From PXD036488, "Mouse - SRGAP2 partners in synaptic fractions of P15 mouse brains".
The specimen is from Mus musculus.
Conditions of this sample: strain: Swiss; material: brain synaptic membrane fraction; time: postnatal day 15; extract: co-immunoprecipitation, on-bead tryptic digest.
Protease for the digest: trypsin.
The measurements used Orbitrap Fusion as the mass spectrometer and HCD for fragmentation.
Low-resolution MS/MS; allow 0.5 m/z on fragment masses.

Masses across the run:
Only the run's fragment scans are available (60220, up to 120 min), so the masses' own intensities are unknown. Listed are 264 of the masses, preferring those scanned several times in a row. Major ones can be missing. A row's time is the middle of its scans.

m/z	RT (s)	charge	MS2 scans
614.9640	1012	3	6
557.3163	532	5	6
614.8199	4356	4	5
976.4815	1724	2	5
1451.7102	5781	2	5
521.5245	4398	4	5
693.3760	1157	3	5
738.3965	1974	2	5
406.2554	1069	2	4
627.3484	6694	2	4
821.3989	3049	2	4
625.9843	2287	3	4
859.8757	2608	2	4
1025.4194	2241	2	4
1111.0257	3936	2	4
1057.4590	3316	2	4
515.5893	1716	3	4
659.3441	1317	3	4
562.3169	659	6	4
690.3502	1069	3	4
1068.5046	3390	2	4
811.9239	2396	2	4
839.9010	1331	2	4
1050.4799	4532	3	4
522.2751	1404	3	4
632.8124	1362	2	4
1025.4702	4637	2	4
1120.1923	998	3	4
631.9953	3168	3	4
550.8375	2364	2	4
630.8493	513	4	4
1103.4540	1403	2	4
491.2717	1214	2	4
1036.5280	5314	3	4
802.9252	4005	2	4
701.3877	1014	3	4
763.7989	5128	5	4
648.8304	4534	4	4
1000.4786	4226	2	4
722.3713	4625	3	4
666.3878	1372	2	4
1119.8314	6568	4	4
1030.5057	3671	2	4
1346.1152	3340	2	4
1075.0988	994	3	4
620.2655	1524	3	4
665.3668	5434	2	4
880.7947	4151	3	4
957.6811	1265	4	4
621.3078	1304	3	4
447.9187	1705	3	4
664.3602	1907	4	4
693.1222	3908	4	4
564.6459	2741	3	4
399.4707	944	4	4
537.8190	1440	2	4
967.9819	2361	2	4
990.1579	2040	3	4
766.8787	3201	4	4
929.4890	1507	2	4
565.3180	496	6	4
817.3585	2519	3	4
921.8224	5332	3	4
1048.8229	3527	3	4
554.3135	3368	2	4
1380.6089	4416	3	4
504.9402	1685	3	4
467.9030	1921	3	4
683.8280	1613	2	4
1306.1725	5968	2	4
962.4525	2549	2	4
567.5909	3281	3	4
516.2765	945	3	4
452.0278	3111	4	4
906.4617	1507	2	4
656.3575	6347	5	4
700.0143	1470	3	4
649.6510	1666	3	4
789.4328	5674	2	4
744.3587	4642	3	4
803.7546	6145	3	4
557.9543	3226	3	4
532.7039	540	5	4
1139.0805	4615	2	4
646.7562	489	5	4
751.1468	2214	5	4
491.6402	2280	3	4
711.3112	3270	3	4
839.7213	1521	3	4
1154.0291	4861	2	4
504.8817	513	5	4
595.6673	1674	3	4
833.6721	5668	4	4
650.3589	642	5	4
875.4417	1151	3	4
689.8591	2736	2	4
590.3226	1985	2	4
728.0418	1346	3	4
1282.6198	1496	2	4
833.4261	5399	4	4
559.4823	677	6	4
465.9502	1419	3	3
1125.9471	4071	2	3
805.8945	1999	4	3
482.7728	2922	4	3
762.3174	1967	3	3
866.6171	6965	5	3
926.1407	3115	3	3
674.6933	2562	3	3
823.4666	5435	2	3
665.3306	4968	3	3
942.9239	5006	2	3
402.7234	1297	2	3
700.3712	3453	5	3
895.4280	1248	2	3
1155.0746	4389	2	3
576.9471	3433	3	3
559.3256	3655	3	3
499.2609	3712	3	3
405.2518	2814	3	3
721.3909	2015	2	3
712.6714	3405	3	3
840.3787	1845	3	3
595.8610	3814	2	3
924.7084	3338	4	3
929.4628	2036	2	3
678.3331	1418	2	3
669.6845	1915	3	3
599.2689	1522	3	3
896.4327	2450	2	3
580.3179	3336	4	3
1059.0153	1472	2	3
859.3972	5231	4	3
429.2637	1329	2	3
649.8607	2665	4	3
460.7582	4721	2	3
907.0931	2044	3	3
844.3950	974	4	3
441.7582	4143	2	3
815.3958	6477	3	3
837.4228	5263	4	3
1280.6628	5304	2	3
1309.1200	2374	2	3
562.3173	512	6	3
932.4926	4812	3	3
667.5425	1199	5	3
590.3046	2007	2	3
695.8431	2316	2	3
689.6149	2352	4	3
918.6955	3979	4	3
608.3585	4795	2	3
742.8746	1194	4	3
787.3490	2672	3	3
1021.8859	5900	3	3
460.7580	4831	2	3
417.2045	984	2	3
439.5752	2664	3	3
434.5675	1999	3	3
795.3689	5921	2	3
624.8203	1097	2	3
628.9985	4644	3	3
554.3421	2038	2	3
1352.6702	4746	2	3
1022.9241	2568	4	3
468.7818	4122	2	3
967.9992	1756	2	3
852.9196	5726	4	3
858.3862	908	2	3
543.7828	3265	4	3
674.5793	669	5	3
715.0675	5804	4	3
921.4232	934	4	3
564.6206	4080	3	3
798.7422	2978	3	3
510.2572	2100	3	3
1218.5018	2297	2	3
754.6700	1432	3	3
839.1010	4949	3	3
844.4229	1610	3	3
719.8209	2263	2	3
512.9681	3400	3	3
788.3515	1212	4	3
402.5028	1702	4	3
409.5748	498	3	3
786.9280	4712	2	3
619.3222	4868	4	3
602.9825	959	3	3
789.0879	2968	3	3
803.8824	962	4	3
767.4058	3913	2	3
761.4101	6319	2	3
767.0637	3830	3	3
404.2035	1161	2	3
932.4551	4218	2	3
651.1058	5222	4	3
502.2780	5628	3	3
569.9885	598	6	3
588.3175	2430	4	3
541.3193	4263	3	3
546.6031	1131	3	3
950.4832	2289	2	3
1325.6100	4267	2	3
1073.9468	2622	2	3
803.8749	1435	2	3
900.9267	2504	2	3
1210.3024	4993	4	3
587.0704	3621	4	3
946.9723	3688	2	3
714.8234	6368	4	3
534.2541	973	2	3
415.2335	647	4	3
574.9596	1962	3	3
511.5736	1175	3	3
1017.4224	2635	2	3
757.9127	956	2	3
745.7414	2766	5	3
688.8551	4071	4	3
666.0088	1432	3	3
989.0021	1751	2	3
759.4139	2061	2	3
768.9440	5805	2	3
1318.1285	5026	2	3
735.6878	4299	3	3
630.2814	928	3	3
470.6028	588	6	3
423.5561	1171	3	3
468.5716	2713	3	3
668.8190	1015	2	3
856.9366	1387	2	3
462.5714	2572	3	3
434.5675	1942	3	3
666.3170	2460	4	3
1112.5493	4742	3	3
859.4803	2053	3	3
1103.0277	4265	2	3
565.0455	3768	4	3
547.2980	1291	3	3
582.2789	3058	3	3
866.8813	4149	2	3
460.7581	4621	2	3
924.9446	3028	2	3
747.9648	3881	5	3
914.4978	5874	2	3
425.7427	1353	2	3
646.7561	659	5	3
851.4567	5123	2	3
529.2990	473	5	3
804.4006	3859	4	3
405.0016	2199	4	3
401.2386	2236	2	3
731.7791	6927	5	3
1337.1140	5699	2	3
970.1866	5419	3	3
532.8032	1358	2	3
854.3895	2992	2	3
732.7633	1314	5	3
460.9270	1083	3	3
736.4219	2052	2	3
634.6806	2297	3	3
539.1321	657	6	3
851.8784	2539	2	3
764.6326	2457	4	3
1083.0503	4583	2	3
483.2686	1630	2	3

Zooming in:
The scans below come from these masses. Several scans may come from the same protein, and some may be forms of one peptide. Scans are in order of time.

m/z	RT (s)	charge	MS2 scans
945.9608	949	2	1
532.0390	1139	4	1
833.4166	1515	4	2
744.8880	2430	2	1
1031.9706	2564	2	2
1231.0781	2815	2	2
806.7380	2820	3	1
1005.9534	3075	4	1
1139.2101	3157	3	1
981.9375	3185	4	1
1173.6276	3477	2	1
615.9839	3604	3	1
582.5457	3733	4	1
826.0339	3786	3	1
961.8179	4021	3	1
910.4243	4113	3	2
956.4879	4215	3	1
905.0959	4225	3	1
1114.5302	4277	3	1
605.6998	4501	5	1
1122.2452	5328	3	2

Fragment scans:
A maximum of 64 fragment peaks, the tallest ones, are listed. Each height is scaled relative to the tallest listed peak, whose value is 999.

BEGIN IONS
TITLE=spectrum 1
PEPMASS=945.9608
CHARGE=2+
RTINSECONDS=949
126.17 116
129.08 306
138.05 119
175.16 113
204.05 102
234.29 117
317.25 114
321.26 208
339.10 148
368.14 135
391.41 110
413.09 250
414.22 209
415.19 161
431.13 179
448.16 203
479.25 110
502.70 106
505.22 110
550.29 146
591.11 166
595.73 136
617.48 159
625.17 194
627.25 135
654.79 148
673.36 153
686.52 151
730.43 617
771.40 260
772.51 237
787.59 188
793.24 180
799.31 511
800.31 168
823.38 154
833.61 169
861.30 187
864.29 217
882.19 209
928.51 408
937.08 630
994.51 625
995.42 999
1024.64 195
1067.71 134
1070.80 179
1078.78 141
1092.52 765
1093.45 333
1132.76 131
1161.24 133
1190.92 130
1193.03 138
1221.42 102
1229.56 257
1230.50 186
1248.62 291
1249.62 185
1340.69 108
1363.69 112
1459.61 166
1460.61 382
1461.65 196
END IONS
Labelled peaks: 321.26 (y(3) +SSK), 479.25 (y(5) +GT), 550.29 (y(6) +A), 793.24 (y(8) +EN), 995.42 (y(10) +TT), 1092.52 (y(11) +P), 1229.56 (y(12) +H), 799.31 (b(8)), 129.08 (y(1)-H2O), 771.40 (a(8)), 937.08 (p-H2O++), 800.31 (b(8) iso1), 1093.45 (y(11) iso1), 1230.50 (y(12) iso1)
Ranked matches:
1. GIGLSAYHPTTENAGTSSK - 99%
Protein: Adenomatous polyposis coli protein (Apc, Q61315)

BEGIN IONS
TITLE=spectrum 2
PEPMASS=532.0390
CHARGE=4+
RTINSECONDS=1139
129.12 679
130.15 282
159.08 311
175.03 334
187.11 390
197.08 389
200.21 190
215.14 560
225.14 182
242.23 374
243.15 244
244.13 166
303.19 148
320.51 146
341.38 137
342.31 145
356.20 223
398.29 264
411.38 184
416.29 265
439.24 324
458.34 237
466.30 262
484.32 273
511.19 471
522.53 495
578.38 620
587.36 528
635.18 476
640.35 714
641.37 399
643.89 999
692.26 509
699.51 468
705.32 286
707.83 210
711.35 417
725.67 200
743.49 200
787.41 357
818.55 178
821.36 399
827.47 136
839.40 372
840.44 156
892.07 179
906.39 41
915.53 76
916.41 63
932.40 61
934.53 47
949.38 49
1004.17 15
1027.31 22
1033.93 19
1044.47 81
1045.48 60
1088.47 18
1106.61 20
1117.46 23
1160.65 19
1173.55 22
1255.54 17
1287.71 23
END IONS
Labelled peaks: 175.03 (y(1) +R), 303.19 (y(2) +Q), 416.29 (y(3) +L), 787.41 (y(6) +NQE), 915.53 (y(7) +K), 458.34 (y(7)++), 1044.47 (y(8) +E), 522.53 (y(8)++), 1173.55 (y(9) +E), 587.36 (y(9)++), 643.89 (y(10)++ +L), 707.83 (y(11)++ +Q), 743.49 (y(12)++ +A), 398.29 (b(3) +LRQ), 511.19 (b(4) +L), 640.35 (b(5) +E), 320.51 (b(5)++), 711.35 (b(6) +A), 356.20 (b(6)++), 839.40 (b(7) +Q), 821.36 (b(7)-H2O), 934.53 (b(8)-H2O), 242.23 (a(2)), 840.44 (b(7) iso1), 1045.48 (y(8) iso1)
Ranked matches:
1. LRQLEAQLEEKNQELQR - 99%
Protein: Liprin-alpha-3 (Ppfia3, P60469)

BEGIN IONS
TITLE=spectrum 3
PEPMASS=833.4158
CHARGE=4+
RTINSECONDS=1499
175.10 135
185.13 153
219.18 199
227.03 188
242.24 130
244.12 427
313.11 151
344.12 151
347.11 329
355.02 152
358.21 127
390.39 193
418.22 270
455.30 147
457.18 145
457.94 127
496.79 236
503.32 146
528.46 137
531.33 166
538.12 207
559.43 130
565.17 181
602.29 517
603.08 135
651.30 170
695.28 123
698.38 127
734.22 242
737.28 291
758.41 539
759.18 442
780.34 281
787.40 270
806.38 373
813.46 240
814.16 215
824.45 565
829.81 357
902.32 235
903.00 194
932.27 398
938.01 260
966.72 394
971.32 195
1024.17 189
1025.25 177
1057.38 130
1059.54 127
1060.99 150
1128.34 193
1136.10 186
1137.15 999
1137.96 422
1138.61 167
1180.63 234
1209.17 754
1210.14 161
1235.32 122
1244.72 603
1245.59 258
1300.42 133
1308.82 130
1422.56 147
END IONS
Labelled peaks: 244.12 (y(2) +PK), 780.34 (y(7)), 496.79 (y(9)++ +PD), 1180.63 (y(11) +ST), 902.32 (y(17)++), 938.01 (y(18)++ +A), 966.72 (y(19)++ +G), 1024.17 (y(20)++ +D), 1137.15 (y(22)++ +PE), 758.41 (y(22)+++), 787.40 (y(23)+++ +S), 1209.17 (y(24)++ +G), 806.38 (y(24)+++), 1244.72 (y(25)++ +A), 1308.82 (y(26)++ +Q), 219.18 (b(2) +M[Oxidation]A), 347.11 (b(3) +Q), 418.22 (b(4) +A), 531.33 (b(5) +L), 602.29 (b(6) +A), 698.38 (b(7)-NH3), 1138.61 (b(12)-NH3)
Ranked matches:
1. M[Oxidation]AQALALQAGSPEDGAPPRGSESTPDSLHKAPK - 99%
Protein: Liprin-alpha-3 (Ppfia3, P60469)

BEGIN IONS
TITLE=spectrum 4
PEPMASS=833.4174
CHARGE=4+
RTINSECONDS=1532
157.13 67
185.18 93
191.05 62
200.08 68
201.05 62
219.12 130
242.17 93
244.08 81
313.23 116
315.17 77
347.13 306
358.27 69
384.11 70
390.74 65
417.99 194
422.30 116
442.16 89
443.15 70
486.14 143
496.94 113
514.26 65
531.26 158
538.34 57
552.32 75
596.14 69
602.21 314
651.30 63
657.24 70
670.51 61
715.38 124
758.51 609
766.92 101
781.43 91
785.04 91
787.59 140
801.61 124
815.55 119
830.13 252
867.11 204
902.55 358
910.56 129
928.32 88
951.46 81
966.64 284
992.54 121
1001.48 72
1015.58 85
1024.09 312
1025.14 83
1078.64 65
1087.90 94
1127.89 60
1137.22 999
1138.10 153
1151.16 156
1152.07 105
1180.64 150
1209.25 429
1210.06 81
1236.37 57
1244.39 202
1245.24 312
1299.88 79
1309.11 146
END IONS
The same precursor as scan 3. Shared peaks include that scan's y(17)++, y(19)++, y(20)++, y(22)++, y(22)+++, y(23)+++, y(24)++ and y(26)++.
Labelled peaks: 244.08 (y(2) +PK), 315.17 (y(3) +A), 390.74 (y(7)++), 992.54 (y(9) +PD), 496.94 (y(9)++), 1180.64 (y(11) +ST), 902.55 (y(17)++), 966.64 (y(19)++ +GA), 1024.09 (y(20)++ +D), 1137.22 (y(22)++ +PE), 758.51 (y(22)+++), 787.59 (y(23)+++ +S), 1209.25 (y(24)++ +G), 830.13 (y(25)+++ +A), 1309.11 (y(26)++ +Q), 910.56 (y(27)+++ +L), 219.12 (b(2) +M[Oxidation]A), 347.13 (b(3) +Q), 531.26 (b(5) +AL), 715.38 (b(7) +AL), 358.27 (b(7)++), 422.30 (b(8)++ +Q), 514.26 (b(5)-NH3), 191.05 (a(2)), 602.21 (b(6) or y(17)+++)
Ranked matches:
1. M[Oxidation]AQALALQAGSPEDGAPPRGSESTPDSLHKAPK - 99%
Protein: Liprin-alpha-3 (Ppfia3, P60469)

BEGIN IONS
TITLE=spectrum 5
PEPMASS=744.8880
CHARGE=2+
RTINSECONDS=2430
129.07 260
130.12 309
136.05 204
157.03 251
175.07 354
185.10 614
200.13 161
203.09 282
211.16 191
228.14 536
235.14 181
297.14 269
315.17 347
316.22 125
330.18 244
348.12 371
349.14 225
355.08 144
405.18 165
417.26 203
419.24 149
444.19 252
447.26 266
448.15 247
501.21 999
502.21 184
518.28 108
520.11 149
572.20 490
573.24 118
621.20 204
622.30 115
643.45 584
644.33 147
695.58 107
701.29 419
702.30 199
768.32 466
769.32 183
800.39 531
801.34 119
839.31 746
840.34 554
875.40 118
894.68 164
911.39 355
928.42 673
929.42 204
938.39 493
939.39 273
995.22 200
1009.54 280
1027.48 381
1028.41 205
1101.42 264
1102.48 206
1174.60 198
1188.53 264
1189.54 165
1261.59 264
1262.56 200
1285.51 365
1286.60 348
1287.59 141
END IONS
Labelled peaks: 501.21 (y(4)), 572.20 (y(5) +A), 701.29 (y(6) +E), 800.39 (y(7) +V), 928.42 (y(8) +Q), 1027.48 (y(9) +V), 1174.60 (y(10) +F), 1261.59 (y(11) +S), 228.14 (b(2) +LN), 315.17 (b(3) +S), 129.07 (y(1)-H2O), 211.16 (b(2)-NH3), 297.14 (b(3)-H2O), 444.19 (b(4)-H2O), 200.13 (a(2)), 502.21 (y(4) iso1), 573.24 (y(5) iso1), 702.30 (y(6) iso1), 801.34 (y(7) iso1), 929.42 (y(8) iso1), 1028.41 (y(9) iso1), 1262.56 (y(11) iso1)
Ranked matches:
1. LNSFVQVEAPEQK - 99%
Protein: Adenomatous polyposis coli protein (Apc, Q61315)

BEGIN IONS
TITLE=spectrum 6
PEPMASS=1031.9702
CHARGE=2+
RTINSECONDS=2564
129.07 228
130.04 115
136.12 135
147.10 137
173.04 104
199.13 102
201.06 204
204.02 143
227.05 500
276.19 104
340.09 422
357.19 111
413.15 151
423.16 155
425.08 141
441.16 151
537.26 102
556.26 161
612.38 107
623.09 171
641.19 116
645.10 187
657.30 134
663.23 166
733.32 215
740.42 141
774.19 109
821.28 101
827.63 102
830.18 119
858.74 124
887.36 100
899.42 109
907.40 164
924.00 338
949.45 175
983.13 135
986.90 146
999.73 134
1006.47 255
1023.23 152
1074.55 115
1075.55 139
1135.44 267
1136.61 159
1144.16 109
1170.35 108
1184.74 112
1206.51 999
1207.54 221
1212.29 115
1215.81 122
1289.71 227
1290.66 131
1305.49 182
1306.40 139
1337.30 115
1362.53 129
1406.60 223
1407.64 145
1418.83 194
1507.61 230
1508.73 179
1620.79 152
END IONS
Labelled peaks: 147.10 (y(1) +K), 276.19 (y(2) +E), 663.23 (y(6)), 907.40 (y(8) +DE), 1006.47 (y(9) +V), 1135.44 (y(10) +E), 1206.51 (y(11) +A), 1305.49 (y(12) +V), 1406.60 (y(13) +T), 1507.61 (y(14) +T), 1620.79 (y(15) +L), 924.00 (y(17)++ +PE), 556.26 (b(5)), 657.30 (b(6) +T), 129.07 (y(1)-H2O), 199.13 (b(2)-H2O), 425.08 (b(4)-H2O), 740.42 (b(7)-H2O), 1023.23 (p-H2O++), 1136.61 (y(10) iso1), 1207.54 (y(11) iso1), 1306.40 (y(12) iso1), 1407.64 (y(13) iso1), 1508.73 (y(14) iso1)
Ranked matches:
1. SEPELTTVAEVDESNGEEK - 99%
Protein: Pleckstrin homology domain containing, family A member 5 (Plekha5, E9Q6H8)

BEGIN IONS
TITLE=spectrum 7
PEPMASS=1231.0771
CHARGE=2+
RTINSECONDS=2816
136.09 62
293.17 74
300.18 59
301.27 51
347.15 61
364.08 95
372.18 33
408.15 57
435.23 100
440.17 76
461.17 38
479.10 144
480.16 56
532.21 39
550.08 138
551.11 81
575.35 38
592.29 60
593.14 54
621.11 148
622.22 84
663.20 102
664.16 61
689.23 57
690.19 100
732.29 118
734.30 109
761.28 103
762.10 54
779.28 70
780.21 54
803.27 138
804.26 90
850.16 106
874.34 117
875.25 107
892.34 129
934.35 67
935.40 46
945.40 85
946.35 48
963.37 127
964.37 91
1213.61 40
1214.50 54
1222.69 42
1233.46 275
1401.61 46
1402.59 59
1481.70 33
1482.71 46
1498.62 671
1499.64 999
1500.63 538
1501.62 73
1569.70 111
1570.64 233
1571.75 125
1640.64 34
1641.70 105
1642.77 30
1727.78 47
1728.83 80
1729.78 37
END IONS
Labelled peaks: 347.15 (y(4)), 934.35 (y(9)), 1401.61 (y(14)), 1498.62 (y(15) +P), 1569.70 (y(16) +A), 1640.64 (y(17) +A), 1727.78 (y(18) +S), 300.18 (b(3) +IAD), 592.29 (b(5) +YE), 663.20 (b(6) +A), 734.30 (b(7) +A), 892.34 (b(9) +SA), 963.37 (b(10) +A), 532.21 (y(6)-NH3), 1214.50 (y(12)-NH3), 1481.70 (y(15)-NH3), 803.27 (b(8)-H2O), 874.34 (b(9)-H2O), 945.40 (b(10)-H2O), 435.23 (a(4)), 1499.64 (a(16)), 1728.83 (a(18)), 136.09 (imm(Y)), 804.26 (b(8)-H2O iso1), 964.37 (b(10) iso1)
Ranked matches:
1. IADYEAASAAPGIPAEQTRDSPSGS - 90%
Protein: Mitochondrial import inner membrane translocase subunit Tim10 B (Timm10b, Q9WV96)

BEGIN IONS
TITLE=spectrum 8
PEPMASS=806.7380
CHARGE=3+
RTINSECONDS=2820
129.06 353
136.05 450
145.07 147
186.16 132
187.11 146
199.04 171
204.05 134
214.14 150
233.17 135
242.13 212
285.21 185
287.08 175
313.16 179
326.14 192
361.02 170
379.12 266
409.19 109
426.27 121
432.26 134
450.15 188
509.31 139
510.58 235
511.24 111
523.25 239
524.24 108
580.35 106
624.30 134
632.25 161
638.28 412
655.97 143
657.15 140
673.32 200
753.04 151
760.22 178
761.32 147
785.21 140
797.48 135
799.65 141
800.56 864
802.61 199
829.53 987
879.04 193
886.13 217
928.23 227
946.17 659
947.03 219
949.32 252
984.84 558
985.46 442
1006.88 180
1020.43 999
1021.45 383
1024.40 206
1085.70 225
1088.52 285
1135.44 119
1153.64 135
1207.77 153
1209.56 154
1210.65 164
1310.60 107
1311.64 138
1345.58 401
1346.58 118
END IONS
Labelled peaks: 204.05 (y(2) +GK), 632.25 (y(7)), 760.22 (y(9) +GA), 1020.43 (y(11) +PY), 1135.44 (y(12) +D), 1345.58 (y(14) +PL), 673.32 (y(14)++), 829.53 (y(18)++), 886.13 (y(19)++ +L), 984.84 (y(21)++ +PT), 379.12 (b(3) +YSQ), 450.15 (b(4) +A), 129.06 (y(1)-H2O), 187.11 (y(2)-NH3), 361.02 (b(3)-H2O), 800.56 (p-H2O+++), 136.05 (imm(Y)), 1021.45 (y(11) iso1), 1346.58 (y(14) iso1)
Ranked matches:
1. YSQAPTLPSGAPLDPYGAGSGRAGK - 90%
Protein: Liprin-alpha-3 (Ppfia3, P60469)

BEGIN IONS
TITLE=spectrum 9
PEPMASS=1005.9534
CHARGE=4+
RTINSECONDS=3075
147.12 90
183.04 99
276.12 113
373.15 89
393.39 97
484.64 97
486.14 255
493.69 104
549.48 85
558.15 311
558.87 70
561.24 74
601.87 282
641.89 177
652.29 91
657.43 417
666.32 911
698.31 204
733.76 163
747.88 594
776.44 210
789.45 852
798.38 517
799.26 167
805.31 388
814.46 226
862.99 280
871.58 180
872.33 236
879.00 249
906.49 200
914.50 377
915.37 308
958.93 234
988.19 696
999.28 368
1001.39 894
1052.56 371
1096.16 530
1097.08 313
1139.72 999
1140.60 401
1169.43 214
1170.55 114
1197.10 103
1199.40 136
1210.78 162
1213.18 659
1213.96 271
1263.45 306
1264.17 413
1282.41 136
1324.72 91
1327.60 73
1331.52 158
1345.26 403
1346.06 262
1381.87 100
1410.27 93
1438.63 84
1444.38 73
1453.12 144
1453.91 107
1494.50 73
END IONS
Labelled peaks: nothing assigned
Ranked matches: no peptide assigned

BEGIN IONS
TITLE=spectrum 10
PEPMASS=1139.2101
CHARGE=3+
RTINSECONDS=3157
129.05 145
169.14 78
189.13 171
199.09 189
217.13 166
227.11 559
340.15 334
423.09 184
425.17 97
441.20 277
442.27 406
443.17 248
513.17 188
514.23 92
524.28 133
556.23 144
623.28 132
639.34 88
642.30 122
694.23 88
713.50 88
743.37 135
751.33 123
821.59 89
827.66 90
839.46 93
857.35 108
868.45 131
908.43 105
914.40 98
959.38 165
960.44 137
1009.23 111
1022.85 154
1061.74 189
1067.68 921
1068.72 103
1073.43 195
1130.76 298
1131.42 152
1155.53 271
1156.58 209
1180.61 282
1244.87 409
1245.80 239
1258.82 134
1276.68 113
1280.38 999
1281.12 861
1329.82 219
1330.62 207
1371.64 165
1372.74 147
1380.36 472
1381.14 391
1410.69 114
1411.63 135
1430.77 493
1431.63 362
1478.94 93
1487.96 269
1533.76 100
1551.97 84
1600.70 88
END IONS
Labelled peaks: 442.27 (y(4)), 642.30 (y(6) +EA), 743.37 (y(7) +T), 1155.53 (y(11)), 1371.64 (y(13) +SE), 908.43 (y(17)++), 1073.43 (y(20)++ +ESN), 1130.76 (y(21)++ +D), 1244.87 (y(23)++ +EV), 1280.38 (y(24)++ +A), 1329.82 (y(25)++ +V), 1380.36 (y(26)++ +T), 1430.77 (y(27)++ +T), 1551.97 (y(29)++ +EL), 1600.70 (y(30)++ +P), 217.13 (b(2) +SE), 556.23 (b(5) +PEL), 857.35 (b(8) +TTV), 1022.85 (b(19)++), 1131.42 (b(21)++ +SE), 1487.96 (b(28)++), 129.05 (y(1)-H2O), 199.09 (b(2)-H2O), 425.17 (b(4)-H2O), 639.34 (b(6)-H2O), 839.46 (b(8)-H2O), 189.13 (a(2)), 959.38 (y(9) or b(18)++), 1372.74 (y(13) iso1)
Ranked matches:
1. SEPELTTVAEVDESNGEEKSEPVSETEAPVVK - 99%
Protein: Pleckstrin homology domain containing, family A member 5 (Plekha5, E9Q6H8)

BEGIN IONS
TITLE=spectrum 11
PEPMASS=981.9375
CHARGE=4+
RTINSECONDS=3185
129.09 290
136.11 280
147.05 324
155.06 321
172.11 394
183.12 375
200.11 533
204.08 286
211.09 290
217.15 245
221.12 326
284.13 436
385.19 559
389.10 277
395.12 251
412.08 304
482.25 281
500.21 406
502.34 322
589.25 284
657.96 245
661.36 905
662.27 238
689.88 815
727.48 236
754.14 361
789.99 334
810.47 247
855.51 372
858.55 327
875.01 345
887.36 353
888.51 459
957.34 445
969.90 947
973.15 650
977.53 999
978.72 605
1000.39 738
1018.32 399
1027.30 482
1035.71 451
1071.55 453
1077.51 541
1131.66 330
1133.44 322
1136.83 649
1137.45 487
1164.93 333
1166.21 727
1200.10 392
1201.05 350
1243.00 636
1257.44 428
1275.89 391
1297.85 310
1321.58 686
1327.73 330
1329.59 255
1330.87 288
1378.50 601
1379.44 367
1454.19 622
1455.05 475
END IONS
Labelled peaks: 147.05 (y(1) +K), 284.13 (y(2) +H), 385.19 (y(3) +T), 1077.51 (y(9)), 1321.58 (y(11) +PF), 661.36 (y(11)++), 1378.50 (y(12) +G), 689.88 (y(12)++), 789.99 (y(14)++ +AE), 1027.30 (y(18)++), 1454.19 (y(26)++), 969.90 (y(26)+++), 1136.83 (y(31)+++), 200.11 (b(2) +QA), 129.09 (y(1)-H2O), 500.21 (b(5)-NH3), 887.36 (b(9)-H2O), 172.11 (a(2)), 727.48 (b(14)-H2O++ or y(19)+++), 977.53 (p-H2O++++), 136.11 (imm(Y)), 1379.44 (y(12) iso1)
Ranked matches:
1. QATESPAYGIPLKDGSEQTDEEAEGPFSDDEM[Oxidation]VTHK - 90%
Protein: Receptor expression-enhancing protein 3 (Reep3, Q99KK1)

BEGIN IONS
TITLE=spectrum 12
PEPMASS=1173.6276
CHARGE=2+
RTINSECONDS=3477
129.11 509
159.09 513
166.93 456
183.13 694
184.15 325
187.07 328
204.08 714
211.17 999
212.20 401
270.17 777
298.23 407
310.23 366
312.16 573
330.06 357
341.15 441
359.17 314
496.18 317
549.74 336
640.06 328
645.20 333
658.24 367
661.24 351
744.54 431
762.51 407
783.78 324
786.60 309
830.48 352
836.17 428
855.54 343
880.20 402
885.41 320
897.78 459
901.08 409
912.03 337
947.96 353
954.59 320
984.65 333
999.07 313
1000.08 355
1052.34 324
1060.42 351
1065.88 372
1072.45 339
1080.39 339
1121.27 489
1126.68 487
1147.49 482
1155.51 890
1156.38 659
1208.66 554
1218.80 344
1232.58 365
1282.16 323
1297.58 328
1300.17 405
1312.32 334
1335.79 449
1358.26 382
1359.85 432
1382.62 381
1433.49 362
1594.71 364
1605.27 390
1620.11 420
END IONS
Labelled peaks: nothing assigned
Ranked matches: none found

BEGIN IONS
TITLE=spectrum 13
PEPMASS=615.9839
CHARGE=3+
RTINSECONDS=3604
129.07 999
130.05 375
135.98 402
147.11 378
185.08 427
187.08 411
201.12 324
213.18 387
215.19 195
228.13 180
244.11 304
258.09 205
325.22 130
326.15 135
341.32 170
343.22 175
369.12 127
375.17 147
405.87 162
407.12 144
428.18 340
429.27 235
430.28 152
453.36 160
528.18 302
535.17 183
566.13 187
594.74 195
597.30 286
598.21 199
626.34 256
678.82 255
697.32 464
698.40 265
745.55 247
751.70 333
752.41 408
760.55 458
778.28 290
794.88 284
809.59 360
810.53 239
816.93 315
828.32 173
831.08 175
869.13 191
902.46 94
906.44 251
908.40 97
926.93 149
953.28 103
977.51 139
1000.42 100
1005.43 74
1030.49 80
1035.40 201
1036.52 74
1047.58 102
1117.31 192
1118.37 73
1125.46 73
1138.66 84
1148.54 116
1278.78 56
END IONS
Labelled peaks: 147.11 (y(1) +K), 906.44 (y(7)), 1035.40 (y(8) +E), 1148.54 (y(9) +L), 751.70 (y(13)++), 809.59 (y(14)++ +D), 228.13 (b(2) +KV), 343.22 (b(3) +D), 626.34 (b(6) +PDA), 697.32 (b(7) +A), 405.87 (b(8)++ +L), 129.07 (y(1)-H2O), 258.09 (y(2)-H2O), 325.22 (b(3)-H2O), 326.15 (b(3)-NH3), 535.17 (y(4) or b(10)++), 698.40 (b(7) iso1), 1036.52 (y(8) iso1)
Ranked matches:
1. KVDPDAALEELEKMEK as its M+1 isotope - 99%
Protein: U3 small nucleolar RNA-associated protein 14 homolog A (Utp14a, Q640M1)

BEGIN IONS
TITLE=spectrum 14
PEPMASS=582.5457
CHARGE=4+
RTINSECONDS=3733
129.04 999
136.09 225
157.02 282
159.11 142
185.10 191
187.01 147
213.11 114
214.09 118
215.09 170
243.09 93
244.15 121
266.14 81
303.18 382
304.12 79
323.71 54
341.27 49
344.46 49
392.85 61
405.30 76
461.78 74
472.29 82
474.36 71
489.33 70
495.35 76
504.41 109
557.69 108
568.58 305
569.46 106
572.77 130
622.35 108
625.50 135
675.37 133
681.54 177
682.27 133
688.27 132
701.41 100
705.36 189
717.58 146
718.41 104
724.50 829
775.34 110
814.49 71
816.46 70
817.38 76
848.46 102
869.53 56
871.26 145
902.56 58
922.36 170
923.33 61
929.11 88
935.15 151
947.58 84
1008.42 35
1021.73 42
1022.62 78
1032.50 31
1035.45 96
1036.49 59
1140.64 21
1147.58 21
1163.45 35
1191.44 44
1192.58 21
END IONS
Labelled peaks: 303.18 (y(2) +KR), 266.14 (y(4)++ +LD), 323.71 (y(5)++ +D), 775.34 (y(6) +E), 922.36 (y(7) +F), 461.78 (y(7)++), 1035.45 (y(8) +I), 1163.45 (y(9) +Q), 557.69 (y(13)+++), 929.11 (y(15)++ +AD), 705.36 (y(18)+++ +AGE), 724.50 (y(19)+++ +G), 157.02 (b(2) +GV), 214.09 (b(3) +G), 1147.58 (b(12)-NH3), 129.04 (a(2)), 923.33 (y(7) iso1), 1036.49 (y(8) iso1)
Ranked matches:
1. GVGAGEADKEIHQIFEDLDKR - 99%
Protein: Ribosomal protein S6 kinase delta-1 (Rps6kc1, Q8BLK9)

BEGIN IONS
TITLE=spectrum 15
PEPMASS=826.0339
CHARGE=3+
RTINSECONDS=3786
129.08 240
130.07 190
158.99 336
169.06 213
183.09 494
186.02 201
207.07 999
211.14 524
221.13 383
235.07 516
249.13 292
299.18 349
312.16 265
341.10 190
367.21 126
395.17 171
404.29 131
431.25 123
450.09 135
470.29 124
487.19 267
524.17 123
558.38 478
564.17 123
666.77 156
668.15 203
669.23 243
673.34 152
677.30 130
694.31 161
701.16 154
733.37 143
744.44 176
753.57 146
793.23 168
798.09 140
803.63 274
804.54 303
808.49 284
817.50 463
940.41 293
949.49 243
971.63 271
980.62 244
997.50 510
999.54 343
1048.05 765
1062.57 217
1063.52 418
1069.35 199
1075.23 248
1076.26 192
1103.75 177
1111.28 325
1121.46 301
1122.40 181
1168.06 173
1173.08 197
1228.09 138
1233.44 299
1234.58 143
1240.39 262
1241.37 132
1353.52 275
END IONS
Labelled peaks: 487.19 (y(4)), 558.38 (y(5) +A), 673.34 (y(6) +D), 744.44 (y(7) +A), 1075.23 (y(10) +SED), 1233.44 (y(12) +GT), 940.41 (y(18)++), 997.50 (y(19)++ +D), 1048.05 (y(20)++ +T), 1121.46 (y(21)++ +F), 235.07 (b(2) +SF), 470.29 (y(4)-NH3), 207.07 (a(2)), 158.99 (imm(W)), 1076.26 (y(10) iso1), 1234.58 (y(12) iso1)
Ranked matches:
1. SFFTDGSLDSWGTSEDADAPSKR - 99%
Protein: Rho GTPase-activating protein 23 (Arhgap23, Q69ZH9)

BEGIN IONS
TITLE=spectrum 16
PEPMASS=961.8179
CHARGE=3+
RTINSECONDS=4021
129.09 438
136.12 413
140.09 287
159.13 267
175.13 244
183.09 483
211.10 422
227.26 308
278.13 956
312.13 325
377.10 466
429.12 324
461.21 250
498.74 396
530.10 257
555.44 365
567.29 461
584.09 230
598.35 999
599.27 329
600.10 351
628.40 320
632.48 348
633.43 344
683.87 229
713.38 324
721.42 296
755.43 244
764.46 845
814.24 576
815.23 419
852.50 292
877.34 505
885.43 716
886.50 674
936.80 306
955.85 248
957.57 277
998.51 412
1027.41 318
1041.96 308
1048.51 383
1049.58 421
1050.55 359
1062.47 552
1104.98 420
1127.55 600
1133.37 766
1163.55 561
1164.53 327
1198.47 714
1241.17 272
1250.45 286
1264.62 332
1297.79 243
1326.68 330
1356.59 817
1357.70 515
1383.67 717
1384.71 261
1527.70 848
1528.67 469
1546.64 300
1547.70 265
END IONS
Labelled peaks: 598.35 (y(6)), 713.38 (y(7) +D), 885.43 (y(9) +AT), 998.51 (y(10) +L), 1527.70 (y(15)), 764.46 (y(15)++), 1127.55 (b(11)), 1198.47 (b(12) +A), 628.40 (b(13)++ +G), 1356.59 (b(14) +T), 129.09 (y(1)-H2O), 755.43 (y(15)-H2O++), 955.85 (p-H2O+++), 599.27 (y(6) iso1), 1357.70 (b(14) iso1), 1528.67 (y(15) iso1)
Ranked matches:
1. M[Oxidation]GPPGRESVSLAGTPSDETLATDPLGLAK - 85%
Protein: Liprin-alpha-3 (Ppfia3, P60469)

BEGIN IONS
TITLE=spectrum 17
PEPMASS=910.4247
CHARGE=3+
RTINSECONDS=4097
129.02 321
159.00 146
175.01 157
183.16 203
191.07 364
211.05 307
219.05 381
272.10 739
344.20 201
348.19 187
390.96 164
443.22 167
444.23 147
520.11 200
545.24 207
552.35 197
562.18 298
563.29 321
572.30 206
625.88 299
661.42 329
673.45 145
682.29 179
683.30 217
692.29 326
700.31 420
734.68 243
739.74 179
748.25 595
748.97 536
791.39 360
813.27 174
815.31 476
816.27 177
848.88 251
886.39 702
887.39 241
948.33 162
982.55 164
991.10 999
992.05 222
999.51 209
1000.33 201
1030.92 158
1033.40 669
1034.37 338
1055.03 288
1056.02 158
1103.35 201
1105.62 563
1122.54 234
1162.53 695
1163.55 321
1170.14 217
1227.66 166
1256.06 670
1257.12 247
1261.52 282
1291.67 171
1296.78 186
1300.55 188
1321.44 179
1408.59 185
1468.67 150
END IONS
Labelled peaks: 175.01 (y(1) +R), 272.10 (y(2) +P), 572.30 (y(5) +NSV), 700.31 (y(6) +Q), 815.31 (y(7) +D), 886.39 (y(8) +A), 1033.40 (y(9) +F), 1162.53 (y(10) +E), 1261.52 (y(11) +V), 1408.59 (y(12) +F), 991.10 (y(17)++), 1055.03 (y(18)++ +Q), 1105.62 (y(19)++ +T), 1170.14 (y(20)++ +E), 1227.66 (y(21)++ +D), 1256.06 (y(22)++ +G), 1291.67 (y(23)++ +A), 219.05 (b(2) +M[Oxidation]A), 390.96 (b(4) +GD), 520.11 (b(5) +E), 1103.35 (b(10)), 552.35 (b(10)++), 625.88 (b(11)++ +F), 1321.44 (b(12) +A), 661.42 (b(12)++), 1468.67 (b(13) +F), 734.68 (b(13)++), 848.88 (b(15)++ +VE), 682.29 (y(6)-H2O), 683.30 (y(6)-NH3), 191.07 (a(2)), 816.27 (y(7) iso1), 887.39 (y(8) iso1), 1034.37 (y(9) iso1), 1163.55 (y(10) iso1)
Ranked matches:
1. M[Oxidation]AGDETQPTRFAFVEFADQNSVPR - 99%
Protein: Splicing regulatory glutamine/lysine-rich protein 1 (Srek1, Q8BZX4)

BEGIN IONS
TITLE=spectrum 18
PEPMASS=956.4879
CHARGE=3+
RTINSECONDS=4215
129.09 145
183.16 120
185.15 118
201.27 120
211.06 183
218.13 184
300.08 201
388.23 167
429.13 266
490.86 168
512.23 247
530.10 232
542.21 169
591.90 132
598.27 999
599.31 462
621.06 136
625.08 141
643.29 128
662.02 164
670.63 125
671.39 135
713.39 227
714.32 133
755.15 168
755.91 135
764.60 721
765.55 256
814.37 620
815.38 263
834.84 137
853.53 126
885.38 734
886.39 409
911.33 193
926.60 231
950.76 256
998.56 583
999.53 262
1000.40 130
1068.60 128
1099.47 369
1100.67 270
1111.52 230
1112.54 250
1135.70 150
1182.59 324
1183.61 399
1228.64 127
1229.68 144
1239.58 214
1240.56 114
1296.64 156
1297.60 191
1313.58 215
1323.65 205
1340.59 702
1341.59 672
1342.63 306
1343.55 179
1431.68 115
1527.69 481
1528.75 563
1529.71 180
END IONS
Compared with scan 16, the neutral mass is about 15.99 Da lighter. Recurring here: that scan's y(6), y(7), y(9), y(10), y(15) and y(15)++. Shifted by that mass: that scan's b(11) to 1111.52, b(12) to 1182.59, b(14) to 1340.59.
Labelled peaks: 218.13 (y(2) +AK), 388.23 (y(4) +GL), 598.27 (y(6) +PL), 713.39 (y(7) +D), 814.37 (y(8) +T), 885.38 (y(9) +A), 998.56 (y(10) +L), 1099.47 (y(11) +T), 1228.64 (y(12) +E), 1527.69 (y(15) +PSD), 764.60 (y(15)++), 911.33 (b(9)), 1111.52 (b(11) +SL), 1182.59 (b(12) +A), 591.90 (b(12)++), 1239.58 (b(13) +G), 1340.59 (b(14) +T), 670.63 (b(14)++), 1135.70 (b(23)++), 129.09 (y(1)-H2O), 926.60 (y(19)-H2O++ or b(19)-H2O++), 950.76 (p-H2O+++), 599.31 (y(6) iso1), 714.32 (y(7) iso1), 815.38 (y(8) iso1), 886.39 (y(9) iso1), 999.53 (y(10) iso1), 1100.67 (y(11) iso1), 1341.59 (b(14) iso1), 1528.75 (y(15) iso1)
Ranked matches:
1. MGPPGRESVSLAGTPSDETLATDPLGLAK - 99%
Protein: Liprin-alpha-3 (Ppfia3, P60469)

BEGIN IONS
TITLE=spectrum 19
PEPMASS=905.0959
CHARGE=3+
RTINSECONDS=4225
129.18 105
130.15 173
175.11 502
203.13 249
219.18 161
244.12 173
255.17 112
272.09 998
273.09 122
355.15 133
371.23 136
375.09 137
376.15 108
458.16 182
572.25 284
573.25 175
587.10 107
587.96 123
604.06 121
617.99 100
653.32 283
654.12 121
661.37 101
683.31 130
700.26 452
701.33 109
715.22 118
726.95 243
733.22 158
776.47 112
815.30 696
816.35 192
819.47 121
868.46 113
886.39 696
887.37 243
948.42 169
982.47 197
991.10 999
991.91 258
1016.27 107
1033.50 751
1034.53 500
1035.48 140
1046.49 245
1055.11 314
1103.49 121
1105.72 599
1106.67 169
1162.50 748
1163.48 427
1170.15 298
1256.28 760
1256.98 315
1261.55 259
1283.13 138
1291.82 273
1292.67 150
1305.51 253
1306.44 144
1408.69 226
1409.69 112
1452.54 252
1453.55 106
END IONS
Relative to scan 17, the neutral mass is about 15.99 Da lighter. The peaks in common include that scan's y(11), y(12), y(17)++, y(18)++, y(19)++, y(20)++, y(22)++ and y(23)++. Shifted by that mass, divided by the ion's charge: that scan's b(2) to 203.13, b(4) to 375.09, b(11)++ to 617.99, b(12) to 1305.51, b(12)++ to 653.32.
Labelled peaks: 175.11 (y(1) +R), 272.09 (y(2) +P), 371.23 (y(3) +V), 458.16 (y(4) +S), 572.25 (y(5) +N), 700.26 (y(6) +Q), 815.30 (y(7) +D), 886.39 (y(8) +A), 1033.50 (y(9) +F), 1162.50 (y(10) +E), 1261.55 (y(11) +V), 1408.69 (y(12) +F), 991.10 (y(17)++), 1055.11 (y(18)++ +Q), 1105.72 (y(19)++ +T), 1170.15 (y(20)++ +E), 1256.28 (y(22)++ +GD), 1291.82 (y(23)++ +A), 203.13 (b(2) +MA), 375.09 (b(4) +GD), 733.22 (b(7) +ETQ), 617.99 (b(11)++), 1305.51 (b(12) +A), 653.32 (b(12)++), 1452.54 (b(13) +F), 726.95 (b(13)++), 776.47 (b(14)++ +V), 255.17 (y(2)-NH3), 683.31 (y(6)-NH3), 868.46 (y(8)-H2O), 587.10 (b(6)-H2O), 715.22 (b(7)-H2O), 701.33 (y(6) iso1), 816.35 (y(7) iso1), 887.37 (y(8) iso1), 1034.53 (y(9) iso1), 1163.48 (y(10) iso1), 1306.44 (b(12) iso1), 1409.69 (y(12) iso1), 1453.55 (b(13) iso1)
Ranked matches:
1. MAGDETQPTRFAFVEFADQNSVPR - 99%
Protein: Splicing regulatory glutamine/lysine-rich protein 1 (Srek1, Q8BZX4)

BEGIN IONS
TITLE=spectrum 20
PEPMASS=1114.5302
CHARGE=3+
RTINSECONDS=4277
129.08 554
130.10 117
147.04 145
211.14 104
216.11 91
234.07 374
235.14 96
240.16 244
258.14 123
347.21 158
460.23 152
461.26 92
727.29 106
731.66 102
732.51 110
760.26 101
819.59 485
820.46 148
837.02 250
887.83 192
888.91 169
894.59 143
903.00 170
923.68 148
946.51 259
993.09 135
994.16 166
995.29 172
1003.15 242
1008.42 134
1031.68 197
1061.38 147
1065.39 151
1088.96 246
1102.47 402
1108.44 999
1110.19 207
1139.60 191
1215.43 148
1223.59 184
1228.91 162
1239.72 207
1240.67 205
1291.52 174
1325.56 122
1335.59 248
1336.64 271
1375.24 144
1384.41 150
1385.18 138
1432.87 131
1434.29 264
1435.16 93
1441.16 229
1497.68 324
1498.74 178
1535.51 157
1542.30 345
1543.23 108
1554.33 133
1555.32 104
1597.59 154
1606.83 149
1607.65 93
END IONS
Labelled peaks: 147.04 (y(1) +K), 234.07 (y(2) +S), 347.21 (y(3) +I), 460.23 (y(4) +L), 731.66 (y(7) +GTL), 1335.59 (y(15)), 837.02 (y(18)++ +HSL), 1008.42 (y(21)++ +QLT), 1110.19 (y(23)++ +GF), 1542.30 (y(31)++), 258.14 (b(2) +KE), 995.29 (b(9)), 1061.38 (b(20)++), 129.08 (y(1)-H2O), 216.11 (y(2)-H2O), 240.16 (b(2)-H2O), 1325.56 (b(27)-H2O++), 1432.87 (b(29)-H2O++), 1108.44 (p-H2O+++)
Ranked matches:
1. KESESCDCLQGFQLTHSLGGGTGSGMGTLLISK - 99%
Protein: Tubulin beta-2A chain (Tubb2a, Q7TMM9) (or a close relative)

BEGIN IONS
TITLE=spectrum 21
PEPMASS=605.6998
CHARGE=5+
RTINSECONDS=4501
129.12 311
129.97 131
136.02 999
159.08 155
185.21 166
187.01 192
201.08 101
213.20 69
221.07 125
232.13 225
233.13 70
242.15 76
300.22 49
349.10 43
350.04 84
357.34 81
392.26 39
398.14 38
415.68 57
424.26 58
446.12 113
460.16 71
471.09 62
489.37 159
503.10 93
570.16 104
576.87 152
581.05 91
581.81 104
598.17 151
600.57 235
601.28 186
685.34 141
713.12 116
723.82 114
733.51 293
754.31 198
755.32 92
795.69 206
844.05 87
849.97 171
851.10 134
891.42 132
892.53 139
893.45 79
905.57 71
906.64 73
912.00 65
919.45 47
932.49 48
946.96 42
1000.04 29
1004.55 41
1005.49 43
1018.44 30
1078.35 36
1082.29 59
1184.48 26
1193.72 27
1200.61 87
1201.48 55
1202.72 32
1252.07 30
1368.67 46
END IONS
Labelled peaks: 232.13 (y(2) +GR), 754.31 (y(6)), 891.42 (y(7) +H), 446.12 (y(7)++), 1004.55 (y(8) +L), 503.10 (y(8)++), 1200.61 (y(10) +PV), 1368.67 (y(12) +PA), 733.51 (y(13)++ +P), 489.37 (y(13)+++), 795.69 (y(21)+++), 912.00 (y(24)+++ +GEY), 129.12 (b(2) +AG), 349.10 (b(4) +YG), 685.34 (y(18)+++ or y(12)++), 849.97 (y(22)+++ or b(23)-H2O+++), 136.02 (imm(Y)), 755.32 (y(6) iso1), 1201.48 (y(10) iso1)
Ranked matches:
1. AGYGEYSEDVHLHTPPAPVLHFFLDGR - 99%
Protein: Tripartite motif-containing protein 46 (Trim46, Q7TNM2)

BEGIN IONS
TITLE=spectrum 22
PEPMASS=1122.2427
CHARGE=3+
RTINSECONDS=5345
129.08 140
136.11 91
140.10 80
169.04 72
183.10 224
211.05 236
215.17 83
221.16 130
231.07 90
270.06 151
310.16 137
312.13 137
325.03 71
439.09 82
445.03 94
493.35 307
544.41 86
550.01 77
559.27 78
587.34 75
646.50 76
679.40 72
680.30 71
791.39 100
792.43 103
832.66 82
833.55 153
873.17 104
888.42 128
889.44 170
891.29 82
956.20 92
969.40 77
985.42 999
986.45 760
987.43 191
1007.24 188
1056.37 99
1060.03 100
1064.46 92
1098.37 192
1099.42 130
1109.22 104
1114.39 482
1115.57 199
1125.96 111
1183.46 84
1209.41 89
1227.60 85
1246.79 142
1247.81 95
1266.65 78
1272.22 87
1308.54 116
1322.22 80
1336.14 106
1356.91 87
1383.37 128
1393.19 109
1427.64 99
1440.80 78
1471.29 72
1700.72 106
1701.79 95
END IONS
Labelled peaks: 791.39 (y(7)), 888.42 (y(8) +P), 985.42 (y(9) +P), 493.35 (y(9)++), 1098.37 (y(10) +L), 550.01 (y(10)++), 832.66 (y(15)++), 1125.96 (y(21)++), 1114.39 (b(10)), 1440.80 (b(14)), 1700.72 (b(16) +LF), 956.20 (b(18)++ +PL), 1336.14 (b(25)++), 1209.41 (y(11)-NH3), 1183.46 (a(11)), 986.45 (y(9) iso1), 1099.42 (y(10) iso1), 1115.57 (b(10) iso1), 1701.79 (b(16) iso1)
Ranked matches:
1. EARFPGQNTLPGDGLFPLNNQLPPPSSTFPR - 90%
Protein: Disks large-associated protein 4 (Dlgap4, B1AZP2)

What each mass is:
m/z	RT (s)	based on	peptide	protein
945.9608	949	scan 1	GIGLSAYHPTTENAGTSSK	Apc
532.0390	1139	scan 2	LRQLEAQLEEKNQELQR	Ppfia3
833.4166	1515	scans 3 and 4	M[Oxidation]AQALALQAGSPEDGAPPRGSESTPDSLHKAPK	Ppfia3
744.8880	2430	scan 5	LNSFVQVEAPEQK	Apc
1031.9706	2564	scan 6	SEPELTTVAEVDESNGEEK	Plekha5
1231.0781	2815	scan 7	IADYEAASAAPGIPAEQTRDSPSGS	Timm10b
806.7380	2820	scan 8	YSQAPTLPSGAPLDPYGAGSGRAGK	Ppfia3
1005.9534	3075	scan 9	unknown	-
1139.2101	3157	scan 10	SEPELTTVAEVDESNGEEKSEPVSETEAPVVK	Plekha5
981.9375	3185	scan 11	QATESPAYGIPLKDGSEQTDEEAEGPFSDDEM[Oxidation]VTHK	Reep3
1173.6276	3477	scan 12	unknown	-
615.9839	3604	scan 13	KVDPDAALEELEKMEK as its M+1 isotope	Utp14a
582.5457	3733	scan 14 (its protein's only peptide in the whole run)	GVGAGEADKEIHQIFEDLDKR	Rps6kc1 (rests on one peptide)
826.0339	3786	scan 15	SFFTDGSLDSWGTSEDADAPSKR	Arhgap23
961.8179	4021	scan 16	M[Oxidation]GPPGRESVSLAGTPSDETLATDPLGLAK	Ppfia3
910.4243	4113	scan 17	M[Oxidation]AGDETQPTRFAFVEFADQNSVPR	Srek1
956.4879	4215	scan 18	MGPPGRESVSLAGTPSDETLATDPLGLAK	Ppfia3
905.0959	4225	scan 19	MAGDETQPTRFAFVEFADQNSVPR	Srek1
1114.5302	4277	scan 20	KESESCDCLQGFQLTHSLGGGTGSGMGTLLISK	Tubb2a (or a close relative)
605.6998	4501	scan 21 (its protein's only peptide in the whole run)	AGYGEYSEDVHLHTPPAPVLHFFLDGR	Trim46 (rests on one peptide)
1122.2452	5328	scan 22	EARFPGQNTLPGDGLFPLNNQLPPPSSTFPR	Dlgap4

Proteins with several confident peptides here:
- Scans 1 and 5: 2 peptides of Adenomatous polyposis coli protein (Apc, Q61315). These scans cover residues 855-873 and 2724-2736 of its 2845 residues.
- Scans 2, 3, 4, 8, 16 and 18: 4 peptides of Liprin-alpha-3 (Ppfia3, P60469). These scans cover residues 399-415, 518-542, 727-759 and 779-807 of its 1194 residues.
- Scans 6 and 10: 2 peptides of Pleckstrin homology domain containing, family A member 5 (Plekha5, E9Q6H8). These scans cover residues 975-1006 of its 1269 residues.